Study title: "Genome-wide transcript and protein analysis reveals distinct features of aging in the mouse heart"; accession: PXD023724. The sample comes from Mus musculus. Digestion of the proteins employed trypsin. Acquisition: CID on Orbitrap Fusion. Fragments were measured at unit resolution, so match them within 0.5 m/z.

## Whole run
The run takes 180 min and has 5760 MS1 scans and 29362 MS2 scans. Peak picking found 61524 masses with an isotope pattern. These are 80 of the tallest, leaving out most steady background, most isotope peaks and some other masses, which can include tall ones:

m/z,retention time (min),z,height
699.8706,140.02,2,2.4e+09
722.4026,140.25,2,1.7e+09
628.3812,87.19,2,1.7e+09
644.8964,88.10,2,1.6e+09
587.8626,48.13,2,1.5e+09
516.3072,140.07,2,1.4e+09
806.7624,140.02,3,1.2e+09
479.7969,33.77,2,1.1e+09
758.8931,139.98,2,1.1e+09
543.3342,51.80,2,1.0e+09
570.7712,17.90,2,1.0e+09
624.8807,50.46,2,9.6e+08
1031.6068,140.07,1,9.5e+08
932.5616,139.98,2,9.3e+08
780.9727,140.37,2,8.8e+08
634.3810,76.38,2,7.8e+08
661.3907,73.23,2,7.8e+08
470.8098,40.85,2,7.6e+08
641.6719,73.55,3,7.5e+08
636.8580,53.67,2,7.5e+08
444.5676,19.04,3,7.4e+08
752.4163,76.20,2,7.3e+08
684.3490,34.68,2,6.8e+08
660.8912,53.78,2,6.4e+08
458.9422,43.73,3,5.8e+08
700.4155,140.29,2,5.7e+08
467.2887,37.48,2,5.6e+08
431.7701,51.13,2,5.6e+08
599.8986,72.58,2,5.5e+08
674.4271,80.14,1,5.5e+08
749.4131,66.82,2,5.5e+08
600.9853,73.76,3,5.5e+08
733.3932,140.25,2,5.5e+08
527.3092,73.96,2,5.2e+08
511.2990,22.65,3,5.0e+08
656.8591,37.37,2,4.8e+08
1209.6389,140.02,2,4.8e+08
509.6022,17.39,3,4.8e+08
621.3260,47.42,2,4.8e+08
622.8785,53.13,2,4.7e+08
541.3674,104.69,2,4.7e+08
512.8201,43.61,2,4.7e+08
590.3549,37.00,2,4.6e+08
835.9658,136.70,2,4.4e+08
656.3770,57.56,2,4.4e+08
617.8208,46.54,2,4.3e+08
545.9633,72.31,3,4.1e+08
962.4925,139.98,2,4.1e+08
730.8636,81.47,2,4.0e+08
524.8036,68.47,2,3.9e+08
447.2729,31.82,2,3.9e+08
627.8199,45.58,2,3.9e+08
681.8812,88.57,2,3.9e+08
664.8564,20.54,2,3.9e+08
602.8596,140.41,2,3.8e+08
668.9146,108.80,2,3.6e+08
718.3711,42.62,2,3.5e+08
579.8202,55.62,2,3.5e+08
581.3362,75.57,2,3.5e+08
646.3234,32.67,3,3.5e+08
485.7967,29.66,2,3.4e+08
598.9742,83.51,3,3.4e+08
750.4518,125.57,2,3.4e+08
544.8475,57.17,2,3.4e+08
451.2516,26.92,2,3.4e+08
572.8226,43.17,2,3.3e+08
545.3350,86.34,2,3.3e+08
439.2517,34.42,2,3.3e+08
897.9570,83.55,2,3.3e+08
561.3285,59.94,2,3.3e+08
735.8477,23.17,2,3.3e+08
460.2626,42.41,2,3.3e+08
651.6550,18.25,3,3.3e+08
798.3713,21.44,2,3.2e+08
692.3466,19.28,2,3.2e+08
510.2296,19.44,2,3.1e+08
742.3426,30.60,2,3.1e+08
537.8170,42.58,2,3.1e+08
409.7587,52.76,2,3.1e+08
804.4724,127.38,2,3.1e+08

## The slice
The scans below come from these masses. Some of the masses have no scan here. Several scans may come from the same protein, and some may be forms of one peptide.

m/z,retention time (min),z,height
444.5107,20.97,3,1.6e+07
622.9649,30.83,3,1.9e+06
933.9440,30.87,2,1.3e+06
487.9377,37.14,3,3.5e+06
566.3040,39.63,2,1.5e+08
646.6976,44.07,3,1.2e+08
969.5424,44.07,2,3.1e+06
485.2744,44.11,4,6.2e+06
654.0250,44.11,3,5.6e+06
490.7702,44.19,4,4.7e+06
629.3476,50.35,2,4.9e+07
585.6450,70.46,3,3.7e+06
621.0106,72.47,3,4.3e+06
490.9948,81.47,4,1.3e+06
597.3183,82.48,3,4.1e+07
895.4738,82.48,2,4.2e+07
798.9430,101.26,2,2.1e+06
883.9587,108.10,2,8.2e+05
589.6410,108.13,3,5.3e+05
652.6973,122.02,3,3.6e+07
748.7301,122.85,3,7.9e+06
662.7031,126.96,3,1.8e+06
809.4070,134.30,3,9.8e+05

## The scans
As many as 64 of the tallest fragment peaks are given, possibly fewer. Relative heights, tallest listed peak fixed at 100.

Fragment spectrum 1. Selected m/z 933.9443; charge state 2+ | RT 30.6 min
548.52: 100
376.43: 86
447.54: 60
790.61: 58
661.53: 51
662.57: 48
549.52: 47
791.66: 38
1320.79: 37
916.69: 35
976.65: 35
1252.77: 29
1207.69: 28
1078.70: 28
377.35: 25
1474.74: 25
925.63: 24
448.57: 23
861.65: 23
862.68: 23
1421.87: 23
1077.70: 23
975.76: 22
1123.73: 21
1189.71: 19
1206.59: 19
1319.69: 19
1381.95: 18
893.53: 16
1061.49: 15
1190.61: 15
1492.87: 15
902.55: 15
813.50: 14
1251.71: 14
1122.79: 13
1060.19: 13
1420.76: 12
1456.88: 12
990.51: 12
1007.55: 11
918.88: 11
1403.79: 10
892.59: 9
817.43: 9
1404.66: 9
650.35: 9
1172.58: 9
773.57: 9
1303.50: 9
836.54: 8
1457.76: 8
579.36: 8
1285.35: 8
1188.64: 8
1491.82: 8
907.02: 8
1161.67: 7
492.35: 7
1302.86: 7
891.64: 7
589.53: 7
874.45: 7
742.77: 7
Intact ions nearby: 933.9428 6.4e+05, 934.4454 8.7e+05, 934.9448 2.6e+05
Peak identities: 376.43: y1 | 447.54: y2 | 548.52: y3 | 661.53: y4 | 790.61: y5 | 861.65: y6 | 975.76: y7 | 1122.79: y8 | 1251.71: y9 | 892.59: b7 | 1206.59: b10 | 1319.69: b11 | 1420.76: b12 | 773.57: y5-NH3 | 1492.87: y11-NH3 | 874.45: b7-H2O | 1188.64: b10-H2O | 1403.79: b12-NH3 | 1474.74: b13-NH3 | 377.35: y1 isotope | 448.57: y2 isotope | 549.52: y3 isotope | 791.66: y5 isotope | 1404.66: b12-NH3 isotope
Hits:
1. LEDEEEM[Oxidation]NAELTAK[TMT6plex] (99%)

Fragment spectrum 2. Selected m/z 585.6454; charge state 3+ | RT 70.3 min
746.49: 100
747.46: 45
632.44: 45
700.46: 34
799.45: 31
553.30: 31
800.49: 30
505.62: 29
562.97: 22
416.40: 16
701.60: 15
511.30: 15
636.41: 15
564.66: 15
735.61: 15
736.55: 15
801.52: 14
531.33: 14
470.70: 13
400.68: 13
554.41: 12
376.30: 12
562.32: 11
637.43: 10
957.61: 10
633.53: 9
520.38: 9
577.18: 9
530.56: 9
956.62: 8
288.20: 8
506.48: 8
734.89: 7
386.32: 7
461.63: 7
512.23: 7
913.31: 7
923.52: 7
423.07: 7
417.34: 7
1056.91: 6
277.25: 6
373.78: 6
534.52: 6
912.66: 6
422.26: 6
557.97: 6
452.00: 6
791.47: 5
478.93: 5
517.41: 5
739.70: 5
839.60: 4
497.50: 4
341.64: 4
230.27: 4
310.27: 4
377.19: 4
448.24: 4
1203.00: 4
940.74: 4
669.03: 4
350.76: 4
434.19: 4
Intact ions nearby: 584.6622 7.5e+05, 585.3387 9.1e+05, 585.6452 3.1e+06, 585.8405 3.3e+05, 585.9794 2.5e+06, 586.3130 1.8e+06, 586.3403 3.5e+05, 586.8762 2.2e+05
Peak identities: 288.20: y2 | 416.40: y3 | 553.30: y4 | 277.25: y4++ | 700.46: y5 | 350.76: y5++ | 799.45: y6 | 400.68: y6++ | 912.66: y7 | 505.62: y8++ | 562.32: y9++ | 386.32: b2 | 517.41: b3 | 632.44: b4 | 746.49: b5 | 422.26: b6++ | 956.62: b7 | 478.93: b7++ | 554.41: y4 isotope | 633.53: b4 isotope | 701.60: y5 isotope | 747.46: b5 isotope
Hits:
1. [TMT6plex]-GVMDNPLVM[Oxidation]HQLR (99%)

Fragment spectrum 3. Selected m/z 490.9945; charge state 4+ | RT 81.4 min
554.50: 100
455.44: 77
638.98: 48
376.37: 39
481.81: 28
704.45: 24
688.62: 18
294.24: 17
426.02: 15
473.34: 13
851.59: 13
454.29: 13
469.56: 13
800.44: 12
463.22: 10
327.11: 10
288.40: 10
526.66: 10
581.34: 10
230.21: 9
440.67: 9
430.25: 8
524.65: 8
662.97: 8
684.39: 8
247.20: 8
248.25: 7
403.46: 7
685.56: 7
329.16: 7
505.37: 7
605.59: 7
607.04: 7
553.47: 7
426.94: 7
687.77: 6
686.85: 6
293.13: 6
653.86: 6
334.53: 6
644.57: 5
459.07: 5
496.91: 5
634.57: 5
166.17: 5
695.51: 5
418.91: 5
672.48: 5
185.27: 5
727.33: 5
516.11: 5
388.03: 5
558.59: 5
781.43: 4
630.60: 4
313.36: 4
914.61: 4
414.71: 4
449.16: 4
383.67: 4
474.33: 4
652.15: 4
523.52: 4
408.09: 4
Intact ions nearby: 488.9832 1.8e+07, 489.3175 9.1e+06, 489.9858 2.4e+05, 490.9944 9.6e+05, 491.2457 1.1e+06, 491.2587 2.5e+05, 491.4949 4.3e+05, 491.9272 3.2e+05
Peak identities: no assignments
Hits: no confident match

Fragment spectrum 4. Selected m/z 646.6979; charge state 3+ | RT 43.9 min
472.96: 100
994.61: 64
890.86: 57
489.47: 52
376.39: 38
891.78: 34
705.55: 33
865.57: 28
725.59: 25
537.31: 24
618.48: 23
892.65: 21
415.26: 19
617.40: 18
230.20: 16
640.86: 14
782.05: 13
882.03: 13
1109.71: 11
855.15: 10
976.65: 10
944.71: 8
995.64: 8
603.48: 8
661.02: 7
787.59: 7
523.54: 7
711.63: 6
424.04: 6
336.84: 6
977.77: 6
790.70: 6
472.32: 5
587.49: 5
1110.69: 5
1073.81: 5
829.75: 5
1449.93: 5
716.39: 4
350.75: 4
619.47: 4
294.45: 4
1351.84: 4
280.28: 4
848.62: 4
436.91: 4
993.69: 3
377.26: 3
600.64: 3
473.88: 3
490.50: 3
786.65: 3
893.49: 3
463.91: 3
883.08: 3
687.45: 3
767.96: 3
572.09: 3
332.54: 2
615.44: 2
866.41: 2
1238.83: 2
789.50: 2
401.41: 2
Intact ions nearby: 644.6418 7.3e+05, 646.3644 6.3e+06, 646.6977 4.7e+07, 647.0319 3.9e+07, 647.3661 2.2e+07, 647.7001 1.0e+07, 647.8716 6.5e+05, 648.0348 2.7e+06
Peak identities: 376.39: y1 | 489.47: y2 | 618.48: y3 | 705.55: y4 | 865.57: y5 | 994.61: y6 | 1109.71: y7 | 1351.84: y9 | 587.49: b1 | 294.45: b1++ | 829.75: b3 | 415.26: b3++ | 944.71: b4 | 472.96: b4++ | 1073.81: b5 | 537.31: b5++ | 617.40: b6++ | 661.02: b7++ | 1449.93: b8 | 725.59: b8++ | 782.05: b9++ | 687.45: y4-H2O | 976.65: y6-H2O | 640.86: precursor-H2O+++ | 377.26: y1 isotope | 490.50: y2 isotope | 619.47: y3 isotope | 866.41: y5 isotope | 977.77: y6-H2O isotope | 995.64: y6 isotope | 1110.69: y7 isotope
Hits:
1. [TMT6plex]-K[TMT6plex]LEDEC[Carbamidomethyl]SELK[TMT6plex] (99%)

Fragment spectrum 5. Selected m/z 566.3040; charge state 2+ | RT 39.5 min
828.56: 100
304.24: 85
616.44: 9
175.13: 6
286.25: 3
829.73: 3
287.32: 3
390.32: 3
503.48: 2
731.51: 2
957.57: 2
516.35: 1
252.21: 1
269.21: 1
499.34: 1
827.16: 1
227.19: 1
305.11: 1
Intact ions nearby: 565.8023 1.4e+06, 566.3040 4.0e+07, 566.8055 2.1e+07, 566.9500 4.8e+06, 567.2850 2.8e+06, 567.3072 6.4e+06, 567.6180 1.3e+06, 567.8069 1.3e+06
Peak identities: 175.13: y1 | 304.24: y2 | 516.35: y4 | 390.32: b1 | 503.48: b2 | 616.44: b3 | 828.56: b5 | 957.57: b6 | 286.25: y2-H2O | 499.34: y4-NH3 | 829.73: b5 isotope
Hits:
1. [TMT6plex]-C[Carbamidomethyl]IIPN[Deamidated]ER (99%)

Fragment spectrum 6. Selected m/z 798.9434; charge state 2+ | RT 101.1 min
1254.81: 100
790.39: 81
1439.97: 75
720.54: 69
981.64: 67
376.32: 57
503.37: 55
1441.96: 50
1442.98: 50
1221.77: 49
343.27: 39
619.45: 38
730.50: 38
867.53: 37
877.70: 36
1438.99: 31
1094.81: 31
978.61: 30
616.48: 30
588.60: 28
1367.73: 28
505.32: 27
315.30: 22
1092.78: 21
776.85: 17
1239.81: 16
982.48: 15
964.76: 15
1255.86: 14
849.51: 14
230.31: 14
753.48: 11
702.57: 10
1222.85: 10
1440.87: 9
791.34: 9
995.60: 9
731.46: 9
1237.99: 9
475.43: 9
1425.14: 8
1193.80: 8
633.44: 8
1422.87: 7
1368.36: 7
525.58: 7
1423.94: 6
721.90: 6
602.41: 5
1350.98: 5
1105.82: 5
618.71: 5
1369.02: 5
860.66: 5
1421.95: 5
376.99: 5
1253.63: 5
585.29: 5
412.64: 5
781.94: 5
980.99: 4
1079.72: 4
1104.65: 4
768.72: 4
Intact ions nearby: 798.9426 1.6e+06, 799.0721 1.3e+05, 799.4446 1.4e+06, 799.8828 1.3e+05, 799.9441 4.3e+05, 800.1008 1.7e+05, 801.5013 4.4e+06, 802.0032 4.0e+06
Peak identities: 376.32: y1 | 505.32: y2 | 619.45: y3 | 720.54: y4 | 867.53: y5 | 981.64: y6 | 1094.81: y7 | 1254.81: y8 | 343.27: b1 | 503.37: b2 | 616.48: b3 | 730.50: b4 | 877.70: b5 | 978.61: b6 | 1092.78: b7 | 1221.77: b8 | 602.41: y3-NH3 | 860.66: b5-NH3 | 315.30: a1 | 475.43: a2 | 588.60: a3 | 1193.80: a8 | 702.57: y4-H2O or a4 | 849.51: y5-H2O or a5 | 790.39: precursor-H2O++ | 731.46: b4 isotope | 982.48: y6 isotope | 1222.85: b8 isotope | 1255.86: y8 isotope
Hits:
1. [TMT6plex]-LC[Carbamidomethyl]INFTNEK[TMT6plex] (99%)

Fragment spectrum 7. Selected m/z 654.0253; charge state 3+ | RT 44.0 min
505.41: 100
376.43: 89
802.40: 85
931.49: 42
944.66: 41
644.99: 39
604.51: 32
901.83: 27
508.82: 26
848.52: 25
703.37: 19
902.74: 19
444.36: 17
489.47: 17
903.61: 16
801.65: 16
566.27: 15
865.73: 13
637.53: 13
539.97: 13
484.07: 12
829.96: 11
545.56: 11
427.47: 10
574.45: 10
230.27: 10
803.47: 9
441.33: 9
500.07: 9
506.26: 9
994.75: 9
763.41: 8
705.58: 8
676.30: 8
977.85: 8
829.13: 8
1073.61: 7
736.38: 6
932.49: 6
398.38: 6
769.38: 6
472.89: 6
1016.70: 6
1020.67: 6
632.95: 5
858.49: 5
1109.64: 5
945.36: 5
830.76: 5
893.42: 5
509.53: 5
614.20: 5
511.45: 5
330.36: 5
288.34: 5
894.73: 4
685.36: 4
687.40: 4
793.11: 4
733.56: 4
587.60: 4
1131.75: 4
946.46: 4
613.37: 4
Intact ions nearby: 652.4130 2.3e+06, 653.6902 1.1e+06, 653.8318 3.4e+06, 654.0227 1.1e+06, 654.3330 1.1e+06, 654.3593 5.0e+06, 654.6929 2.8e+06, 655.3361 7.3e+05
Relative to scan 4, the neutral mass is about 21.98 Da heavier. The peaks in common include that scan's b1, b4, b4++, b5, y1 and y2. Shifted by that mass, divided by the ion's charge: that scan's b8++ to 736.38, b9++ to 793.11, y6 to 1016.70, y7 to 1131.75.
Peak identities: 376.43: y1 | 489.47: y2 | 444.36: y5++ | 1016.70: y6 | 508.82: y6++ | 1131.75: y7 | 566.27: y7++ | 687.40: y9++ | 587.60: b1 | 944.66: b4 | 472.89: b4++ | 1073.61: b5 | 736.38: b8++ | 793.11: b9++ | 500.07: y6-H2O++ | 801.65: a3
Hits:
1. [TMT6plex]-K[TMT6plex]LEDEC[Carbamidomethyl]SELK[TMT6plex] with a sodium ion in place of a proton (+21.982 Da) (unlocalised) (90%)

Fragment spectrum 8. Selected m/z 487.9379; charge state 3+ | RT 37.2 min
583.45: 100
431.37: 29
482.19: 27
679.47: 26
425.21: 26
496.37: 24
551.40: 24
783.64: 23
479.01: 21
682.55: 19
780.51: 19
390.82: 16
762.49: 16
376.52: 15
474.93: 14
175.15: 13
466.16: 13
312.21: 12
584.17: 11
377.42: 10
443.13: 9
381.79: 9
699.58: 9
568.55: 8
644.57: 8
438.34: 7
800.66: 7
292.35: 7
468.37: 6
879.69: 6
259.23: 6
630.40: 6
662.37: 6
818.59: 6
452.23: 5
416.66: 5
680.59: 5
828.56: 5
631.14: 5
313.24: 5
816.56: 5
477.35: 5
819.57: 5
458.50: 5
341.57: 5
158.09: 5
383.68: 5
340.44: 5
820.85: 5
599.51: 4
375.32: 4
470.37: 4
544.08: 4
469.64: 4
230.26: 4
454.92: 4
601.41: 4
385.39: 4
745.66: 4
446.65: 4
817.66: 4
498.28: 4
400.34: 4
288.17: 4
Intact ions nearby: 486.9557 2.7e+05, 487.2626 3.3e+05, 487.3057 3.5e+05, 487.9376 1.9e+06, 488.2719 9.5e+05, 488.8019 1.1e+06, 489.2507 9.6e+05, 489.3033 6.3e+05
Peak identities: 175.15: y1 | 312.21: y2 | 425.21: y3 | 496.37: y4 | 583.45: y5 | 292.35: y5++ | 682.55: y6 | 783.64: y7 | 551.40: b3 | 679.47: b4 | 780.51: b5 | 390.82: b5++ | 879.69: b6 | 644.57: b10++ | 762.49: b5-H2O | 381.79: b5-H2O++ | 431.37: b6-H2O++ | 474.93: b7-H2O++ | 482.19: precursor-H2O+++ | 680.59: b4 isotope
Hits:
1. [TMT6plex]-SSFQTVSALHR (99%)

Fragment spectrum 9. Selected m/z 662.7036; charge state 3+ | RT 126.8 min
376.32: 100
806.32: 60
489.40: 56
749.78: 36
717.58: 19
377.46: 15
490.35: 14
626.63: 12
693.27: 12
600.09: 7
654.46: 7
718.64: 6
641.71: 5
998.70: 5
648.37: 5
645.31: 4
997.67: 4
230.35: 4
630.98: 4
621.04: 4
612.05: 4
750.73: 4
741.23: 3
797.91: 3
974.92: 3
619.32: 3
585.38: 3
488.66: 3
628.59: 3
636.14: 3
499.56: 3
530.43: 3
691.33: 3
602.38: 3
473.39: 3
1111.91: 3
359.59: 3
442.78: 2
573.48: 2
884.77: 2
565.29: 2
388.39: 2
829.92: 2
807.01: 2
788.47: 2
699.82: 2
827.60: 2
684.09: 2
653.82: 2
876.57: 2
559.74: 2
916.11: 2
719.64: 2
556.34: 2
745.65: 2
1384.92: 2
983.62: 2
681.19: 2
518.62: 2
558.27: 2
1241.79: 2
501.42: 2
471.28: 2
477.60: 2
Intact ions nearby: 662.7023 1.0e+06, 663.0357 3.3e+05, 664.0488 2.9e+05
Peak identities: 376.32: y1 | 489.40: y2 | 602.38: y3 | 717.58: y4 | 788.47: y5 | 388.39: b2 | 827.60: b5 | 997.67: b7 | 499.56: b7++ | 556.34: b8++ | 600.09: b9++ | 693.27: b11++ | 749.78: b12++ | 806.32: b13++ | 626.63: b10-H2O++ | 377.46: y1 isotope | 490.35: y2 isotope
Hits:
1. [TMT6plex]-SAYLM[Dioxidation]GLNSADLLK[TMT6plex] (85%)

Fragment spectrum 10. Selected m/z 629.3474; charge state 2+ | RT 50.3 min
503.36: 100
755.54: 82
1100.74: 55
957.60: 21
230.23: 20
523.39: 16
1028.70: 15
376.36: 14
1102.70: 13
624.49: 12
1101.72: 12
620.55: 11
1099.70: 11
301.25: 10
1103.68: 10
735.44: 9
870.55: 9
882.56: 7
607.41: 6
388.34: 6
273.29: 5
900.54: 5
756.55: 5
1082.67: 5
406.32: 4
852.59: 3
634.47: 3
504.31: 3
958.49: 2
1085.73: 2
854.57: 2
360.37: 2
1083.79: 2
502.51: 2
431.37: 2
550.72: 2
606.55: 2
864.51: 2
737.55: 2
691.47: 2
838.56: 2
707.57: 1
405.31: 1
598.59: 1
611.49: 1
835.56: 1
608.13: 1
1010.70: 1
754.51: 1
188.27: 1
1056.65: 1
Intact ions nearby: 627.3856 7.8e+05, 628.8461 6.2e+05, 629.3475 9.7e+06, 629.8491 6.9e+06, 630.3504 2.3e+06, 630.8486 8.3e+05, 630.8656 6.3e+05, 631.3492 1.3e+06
Peak identities: 376.36: y1 | 523.39: y2 | 624.49: y3 | 755.54: y4 | 870.55: y5 | 957.60: y6 | 301.25: b1 | 388.34: b2 | 503.36: b3 | 634.47: b4 | 735.44: b5 | 882.56: b6 | 607.41: y3-NH3 | 737.55: y4-H2O | 852.59: y5-H2O | 864.51: b6-H2O | 273.29: a1 | 360.37: a2 | 854.57: a6 | 620.55: precursor-H2O++ | 504.31: b3 isotope | 756.55: y4 isotope | 958.49: y6 isotope
Hits:
1. [TMT6plex]-ASDMTFK[TMT6plex] (99%)

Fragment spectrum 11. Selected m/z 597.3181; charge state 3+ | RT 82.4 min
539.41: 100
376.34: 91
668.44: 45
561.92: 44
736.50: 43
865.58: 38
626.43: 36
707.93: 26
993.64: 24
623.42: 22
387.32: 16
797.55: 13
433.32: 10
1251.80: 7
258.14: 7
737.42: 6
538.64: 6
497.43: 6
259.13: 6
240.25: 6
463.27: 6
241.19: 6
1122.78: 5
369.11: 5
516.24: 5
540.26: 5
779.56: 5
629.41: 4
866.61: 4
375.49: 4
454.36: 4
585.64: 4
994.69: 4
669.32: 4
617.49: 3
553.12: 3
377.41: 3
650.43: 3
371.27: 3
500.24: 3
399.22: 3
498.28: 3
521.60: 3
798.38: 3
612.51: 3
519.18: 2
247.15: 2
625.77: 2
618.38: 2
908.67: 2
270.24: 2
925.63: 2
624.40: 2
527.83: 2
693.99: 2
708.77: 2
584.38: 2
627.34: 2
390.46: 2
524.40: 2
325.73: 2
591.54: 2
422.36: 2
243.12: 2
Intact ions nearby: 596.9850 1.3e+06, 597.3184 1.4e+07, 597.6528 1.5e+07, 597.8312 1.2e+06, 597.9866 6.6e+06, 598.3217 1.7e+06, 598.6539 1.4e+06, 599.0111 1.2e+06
Peak identities: 376.34: y1 | 539.41: y2 | 270.24: y2++ | 668.44: y3 | 797.55: y4 | 925.63: y5 | 463.27: y5++ | 527.83: y6++ | 524.40: b2 | 623.42: b3 | 736.50: b4 | 865.58: b5 | 433.32: b5++ | 993.64: b6 | 497.43: b6++ | 1122.78: b7 | 561.92: b7++ | 1251.80: b8 | 626.43: b8++ | 650.43: y3-H2O | 779.56: y4-H2O | 617.49: b8-H2O++ | 540.26: y2 isotope | 624.40: b3 isotope | 669.32: y3 isotope | 737.42: b4 isotope | 798.38: y4 isotope | 866.61: b5 isotope | 994.69: b6 isotope
Hits:
1. [TMT6plex]-M[Oxidation]FVLEQEEYK[TMT6plex] (99%)

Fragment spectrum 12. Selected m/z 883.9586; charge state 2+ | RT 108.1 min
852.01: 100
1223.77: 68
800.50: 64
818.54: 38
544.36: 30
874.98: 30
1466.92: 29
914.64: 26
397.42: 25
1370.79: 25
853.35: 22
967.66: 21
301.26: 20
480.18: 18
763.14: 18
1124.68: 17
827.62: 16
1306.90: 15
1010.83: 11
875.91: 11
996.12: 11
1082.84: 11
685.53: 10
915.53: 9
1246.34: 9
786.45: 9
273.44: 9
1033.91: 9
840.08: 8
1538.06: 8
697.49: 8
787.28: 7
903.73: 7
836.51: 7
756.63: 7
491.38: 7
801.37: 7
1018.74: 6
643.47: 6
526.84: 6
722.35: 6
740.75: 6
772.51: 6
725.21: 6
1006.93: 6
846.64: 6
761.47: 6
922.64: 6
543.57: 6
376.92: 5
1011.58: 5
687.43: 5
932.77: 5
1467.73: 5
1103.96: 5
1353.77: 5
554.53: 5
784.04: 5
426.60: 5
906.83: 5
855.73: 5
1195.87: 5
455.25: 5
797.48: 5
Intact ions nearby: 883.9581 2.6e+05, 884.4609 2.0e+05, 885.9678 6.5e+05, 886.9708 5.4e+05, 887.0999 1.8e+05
Peak identities: 397.42: y3 | 544.36: y4 | 643.47: y5 | 756.63: y6 | 967.66: y8 | 1466.92: y13 | 301.26: b1 | 455.25: b3 | 554.53: b4 | 685.53: b5 | 800.50: b6 | 914.64: b7 | 1011.58: b8 | 1124.68: b9 | 1223.77: b10 | 1370.79: b11 | 818.54: b13++ | 836.51: y7-NH3 | 1353.77: b11-NH3 | 273.44: a1 | 772.51: a6 | 1195.87: a10 | 874.98: precursor-H2O++ | 801.37: b6 isotope | 915.53: b7 isotope | 1467.73: y13 isotope
Hits:
1. [TMT6plex]-APGVMDNPLVM[Oxidation]HQL (99%)

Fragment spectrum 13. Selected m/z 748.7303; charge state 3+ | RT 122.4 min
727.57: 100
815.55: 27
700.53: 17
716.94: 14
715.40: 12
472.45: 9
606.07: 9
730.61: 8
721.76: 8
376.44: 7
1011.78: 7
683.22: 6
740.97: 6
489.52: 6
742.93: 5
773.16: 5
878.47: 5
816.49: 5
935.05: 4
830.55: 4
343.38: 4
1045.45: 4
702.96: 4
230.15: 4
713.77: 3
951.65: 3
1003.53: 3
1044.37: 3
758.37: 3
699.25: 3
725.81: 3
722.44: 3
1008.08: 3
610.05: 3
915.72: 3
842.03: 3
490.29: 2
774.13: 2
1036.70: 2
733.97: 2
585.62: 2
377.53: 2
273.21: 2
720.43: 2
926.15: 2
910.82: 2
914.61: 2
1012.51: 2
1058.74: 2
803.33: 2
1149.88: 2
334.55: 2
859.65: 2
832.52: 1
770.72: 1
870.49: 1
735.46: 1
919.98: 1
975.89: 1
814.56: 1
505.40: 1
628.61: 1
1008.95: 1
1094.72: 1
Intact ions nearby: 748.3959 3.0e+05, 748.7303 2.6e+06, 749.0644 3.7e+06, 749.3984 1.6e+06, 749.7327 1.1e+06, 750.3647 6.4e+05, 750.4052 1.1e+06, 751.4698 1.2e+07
Peak identities: 376.44: y1 | 489.52: y2 | 730.61: y4 | 715.40: y10++ | 773.16: y11++ | 830.55: y12++ | 951.65: y14++ | 343.38: b1 | 472.45: b2 | 700.53: b4 | 815.55: b5 | 935.05: b14++ | 377.53: y1 isotope | 816.49: b5 isotope
Hits:
1. [TMT6plex]-LELDDVTSNM[Oxidation]EQIIK[TMT6plex] with a sodium ion in place of a proton (+21.982 Da); the site is not settled (90%)

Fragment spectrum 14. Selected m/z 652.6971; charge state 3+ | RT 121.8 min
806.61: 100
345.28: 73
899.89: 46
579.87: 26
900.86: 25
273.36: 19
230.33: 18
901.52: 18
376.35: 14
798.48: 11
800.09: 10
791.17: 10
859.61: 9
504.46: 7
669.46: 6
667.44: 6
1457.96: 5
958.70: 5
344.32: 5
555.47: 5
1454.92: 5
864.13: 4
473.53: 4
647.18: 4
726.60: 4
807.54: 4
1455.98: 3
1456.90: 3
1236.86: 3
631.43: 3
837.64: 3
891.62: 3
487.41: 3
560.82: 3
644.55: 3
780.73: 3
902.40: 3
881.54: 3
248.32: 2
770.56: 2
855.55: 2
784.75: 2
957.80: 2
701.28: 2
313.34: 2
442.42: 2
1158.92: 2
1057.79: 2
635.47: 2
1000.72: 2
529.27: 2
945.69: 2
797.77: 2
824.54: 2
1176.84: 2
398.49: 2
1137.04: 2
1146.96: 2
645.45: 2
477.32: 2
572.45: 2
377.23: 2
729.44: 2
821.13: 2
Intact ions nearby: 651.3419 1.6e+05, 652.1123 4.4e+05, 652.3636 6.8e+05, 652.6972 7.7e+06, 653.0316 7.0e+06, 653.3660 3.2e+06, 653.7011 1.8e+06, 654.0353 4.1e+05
Peak identities: no assignments
Hits: not identified

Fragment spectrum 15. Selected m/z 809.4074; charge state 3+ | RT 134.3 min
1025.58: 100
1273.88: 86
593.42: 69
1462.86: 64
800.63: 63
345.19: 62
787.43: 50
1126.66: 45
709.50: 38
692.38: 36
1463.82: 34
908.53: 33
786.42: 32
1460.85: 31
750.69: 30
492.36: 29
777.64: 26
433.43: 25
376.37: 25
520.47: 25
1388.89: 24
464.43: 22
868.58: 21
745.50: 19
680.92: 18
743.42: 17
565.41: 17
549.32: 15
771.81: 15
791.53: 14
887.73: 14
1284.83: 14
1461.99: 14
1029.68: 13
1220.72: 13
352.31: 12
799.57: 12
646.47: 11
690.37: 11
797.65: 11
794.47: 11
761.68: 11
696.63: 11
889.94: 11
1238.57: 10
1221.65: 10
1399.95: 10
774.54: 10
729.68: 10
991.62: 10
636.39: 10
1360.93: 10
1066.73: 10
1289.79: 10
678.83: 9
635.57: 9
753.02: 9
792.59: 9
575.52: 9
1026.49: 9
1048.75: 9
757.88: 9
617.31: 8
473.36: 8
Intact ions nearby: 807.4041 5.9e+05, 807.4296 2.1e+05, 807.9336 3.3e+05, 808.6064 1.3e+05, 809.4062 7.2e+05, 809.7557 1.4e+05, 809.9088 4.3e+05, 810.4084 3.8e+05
Peak identities: 376.37: y1 | 433.43: y2 | 520.47: y3 | 635.57: y4 | 692.38: y5 | 908.53: y7 | 1066.73: y9 | 791.53: b5 | 1025.58: b7 | 1126.66: b8 | 1289.79: b9 | 680.92: b10++ | 636.39: b9-H2O++ | 887.73: b15-H2O++ | 549.32: a3 | 792.59: b5 isotope | 1026.49: b7 isotope
Hits:
1. [TMT6plex]-LM[Dioxidation]ATLFSTYASADTGDSGK[TMT6plex] (80%)

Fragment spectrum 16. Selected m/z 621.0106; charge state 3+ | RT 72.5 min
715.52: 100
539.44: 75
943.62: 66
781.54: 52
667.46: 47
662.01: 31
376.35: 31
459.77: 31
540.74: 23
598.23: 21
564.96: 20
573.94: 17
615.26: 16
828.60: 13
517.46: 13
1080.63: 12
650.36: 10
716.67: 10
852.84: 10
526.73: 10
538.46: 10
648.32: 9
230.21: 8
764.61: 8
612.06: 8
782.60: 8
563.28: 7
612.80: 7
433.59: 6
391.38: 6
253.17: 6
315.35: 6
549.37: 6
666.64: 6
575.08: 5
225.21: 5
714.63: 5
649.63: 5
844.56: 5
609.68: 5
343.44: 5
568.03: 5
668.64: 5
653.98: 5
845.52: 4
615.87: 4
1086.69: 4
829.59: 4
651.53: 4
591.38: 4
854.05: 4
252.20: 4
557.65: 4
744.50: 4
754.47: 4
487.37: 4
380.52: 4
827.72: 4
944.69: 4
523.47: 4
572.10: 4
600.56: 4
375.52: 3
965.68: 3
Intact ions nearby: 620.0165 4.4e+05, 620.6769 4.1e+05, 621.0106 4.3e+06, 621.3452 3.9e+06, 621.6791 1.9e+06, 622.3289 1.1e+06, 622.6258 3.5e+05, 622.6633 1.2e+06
Peak identities: 376.35: y1 | 539.44: y2 | 667.46: y3 | 781.54: y4 | 391.38: y4++ | 517.46: y6++ | 573.94: y7++ | 343.44: b1 | 487.37: b3 | 600.56: b4 | 715.52: b5 | 828.60: b6 | 943.62: b7 | 1080.63: b8 | 540.74: b8++ | 598.23: b9++ | 662.01: b10++ | 650.36: y3-NH3 | 564.96: y7-H2O++ | 315.35: a1 | 615.26: precursor-H2O+++ | 651.53: y3-NH3 isotope | 668.64: y3 isotope | 716.67: b5 isotope | 782.60: y4 isotope | 829.59: b6 isotope | 944.69: b7 isotope
Hits:
1. [TMT6plex]-LGSLDIDHNQYK[TMT6plex] (99%)

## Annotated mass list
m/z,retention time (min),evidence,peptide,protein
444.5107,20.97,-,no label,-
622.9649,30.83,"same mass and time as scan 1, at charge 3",LEDEEEM[Oxidation]NAELTAK[TMT6plex],Myh6 (or a close relative)
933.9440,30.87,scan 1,LEDEEEM[Oxidation]NAELTAK[TMT6plex],Myh6 (or a close relative)
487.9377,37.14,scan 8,[TMT6plex]-SSFQTVSALHR,Myh6 (or a close relative)
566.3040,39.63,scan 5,[TMT6plex]-C[Carbamidomethyl]IIPN[Deamidated]ER,Myh6
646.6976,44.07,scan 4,[TMT6plex]-K[TMT6plex]LEDEC[Carbamidomethyl]SELK[TMT6plex],Myh6 (or a close relative)
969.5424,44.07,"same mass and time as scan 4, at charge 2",[TMT6plex]-K[TMT6plex]LEDEC[Carbamidomethyl]SELK[TMT6plex],Myh6 (or a close relative)
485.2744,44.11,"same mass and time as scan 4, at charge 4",[TMT6plex]-K[TMT6plex]LEDEC[Carbamidomethyl]SELK[TMT6plex],Myh6 (or a close relative)
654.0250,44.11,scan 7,[TMT6plex]-K[TMT6plex]LEDEC[Carbamidomethyl]SELK[TMT6plex] + a sodium ion in place of a proton (+21.982 Da) (site open),Myh6 (or a close relative)
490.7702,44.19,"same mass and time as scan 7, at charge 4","[TMT6plex]-K[TMT6plex]LEDEC[Carbamidomethyl]SELK[TMT6plex], carrying a sodium ion in place of a proton (+21.982 Da) at an undetermined site",Myh6 (or a close relative)
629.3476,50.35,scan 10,[TMT6plex]-ASDMTFK[TMT6plex],Myh6
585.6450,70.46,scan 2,[TMT6plex]-GVMDNPLVM[Oxidation]HQLR,Myh6 (or a close relative)
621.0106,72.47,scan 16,[TMT6plex]-LGSLDIDHNQYK[TMT6plex],Myh6 (or a close relative)
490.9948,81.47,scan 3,no label,-
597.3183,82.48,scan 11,[TMT6plex]-M[Oxidation]FVLEQEEYK[TMT6plex],Myh6 (or a close relative)
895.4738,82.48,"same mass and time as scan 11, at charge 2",[TMT6plex]-M[Oxidation]FVLEQEEYK[TMT6plex],Myh6 (or a close relative)
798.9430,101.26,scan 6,[TMT6plex]-LC[Carbamidomethyl]INFTNEK[TMT6plex],Myh6 (or a close relative)
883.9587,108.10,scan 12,[TMT6plex]-APGVMDNPLVM[Oxidation]HQL,Myh6
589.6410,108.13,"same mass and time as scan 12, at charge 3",[TMT6plex]-APGVMDNPLVM[Oxidation]HQL,Myh6
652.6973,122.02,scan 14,no label,-
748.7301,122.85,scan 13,[TMT6plex]-LELDDVTSNM[Oxidation]EQIIK[TMT6plex] + a sodium ion in place of a proton (+21.982 Da) (site open),Myh6 (or a close relative)
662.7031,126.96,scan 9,[TMT6plex]-SAYLM[Dioxidation]GLNSADLLK[TMT6plex],Myh6 (or a close relative)
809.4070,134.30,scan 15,[TMT6plex]-LM[Dioxidation]ATLFSTYASADTGDSGK[TMT6plex] (uncertain),"Myh6, if the peptide is right"

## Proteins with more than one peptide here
- Scans 1, 2, 4, 5, 6, 7, 8, 9, 10, 11, 12, 13 and 16: 12 peptides of Myosin-6 (Myh6, Q02566). These scans cover residues 385-398, 477-485, 494-503, 544-550, 644-654, 674-680, 682-696, 748-759, 928-941, 944-953 and 1228-1242 of its 1938 residues. 9 of the peptides could also come from a close relative. Scan 15 may belong here too.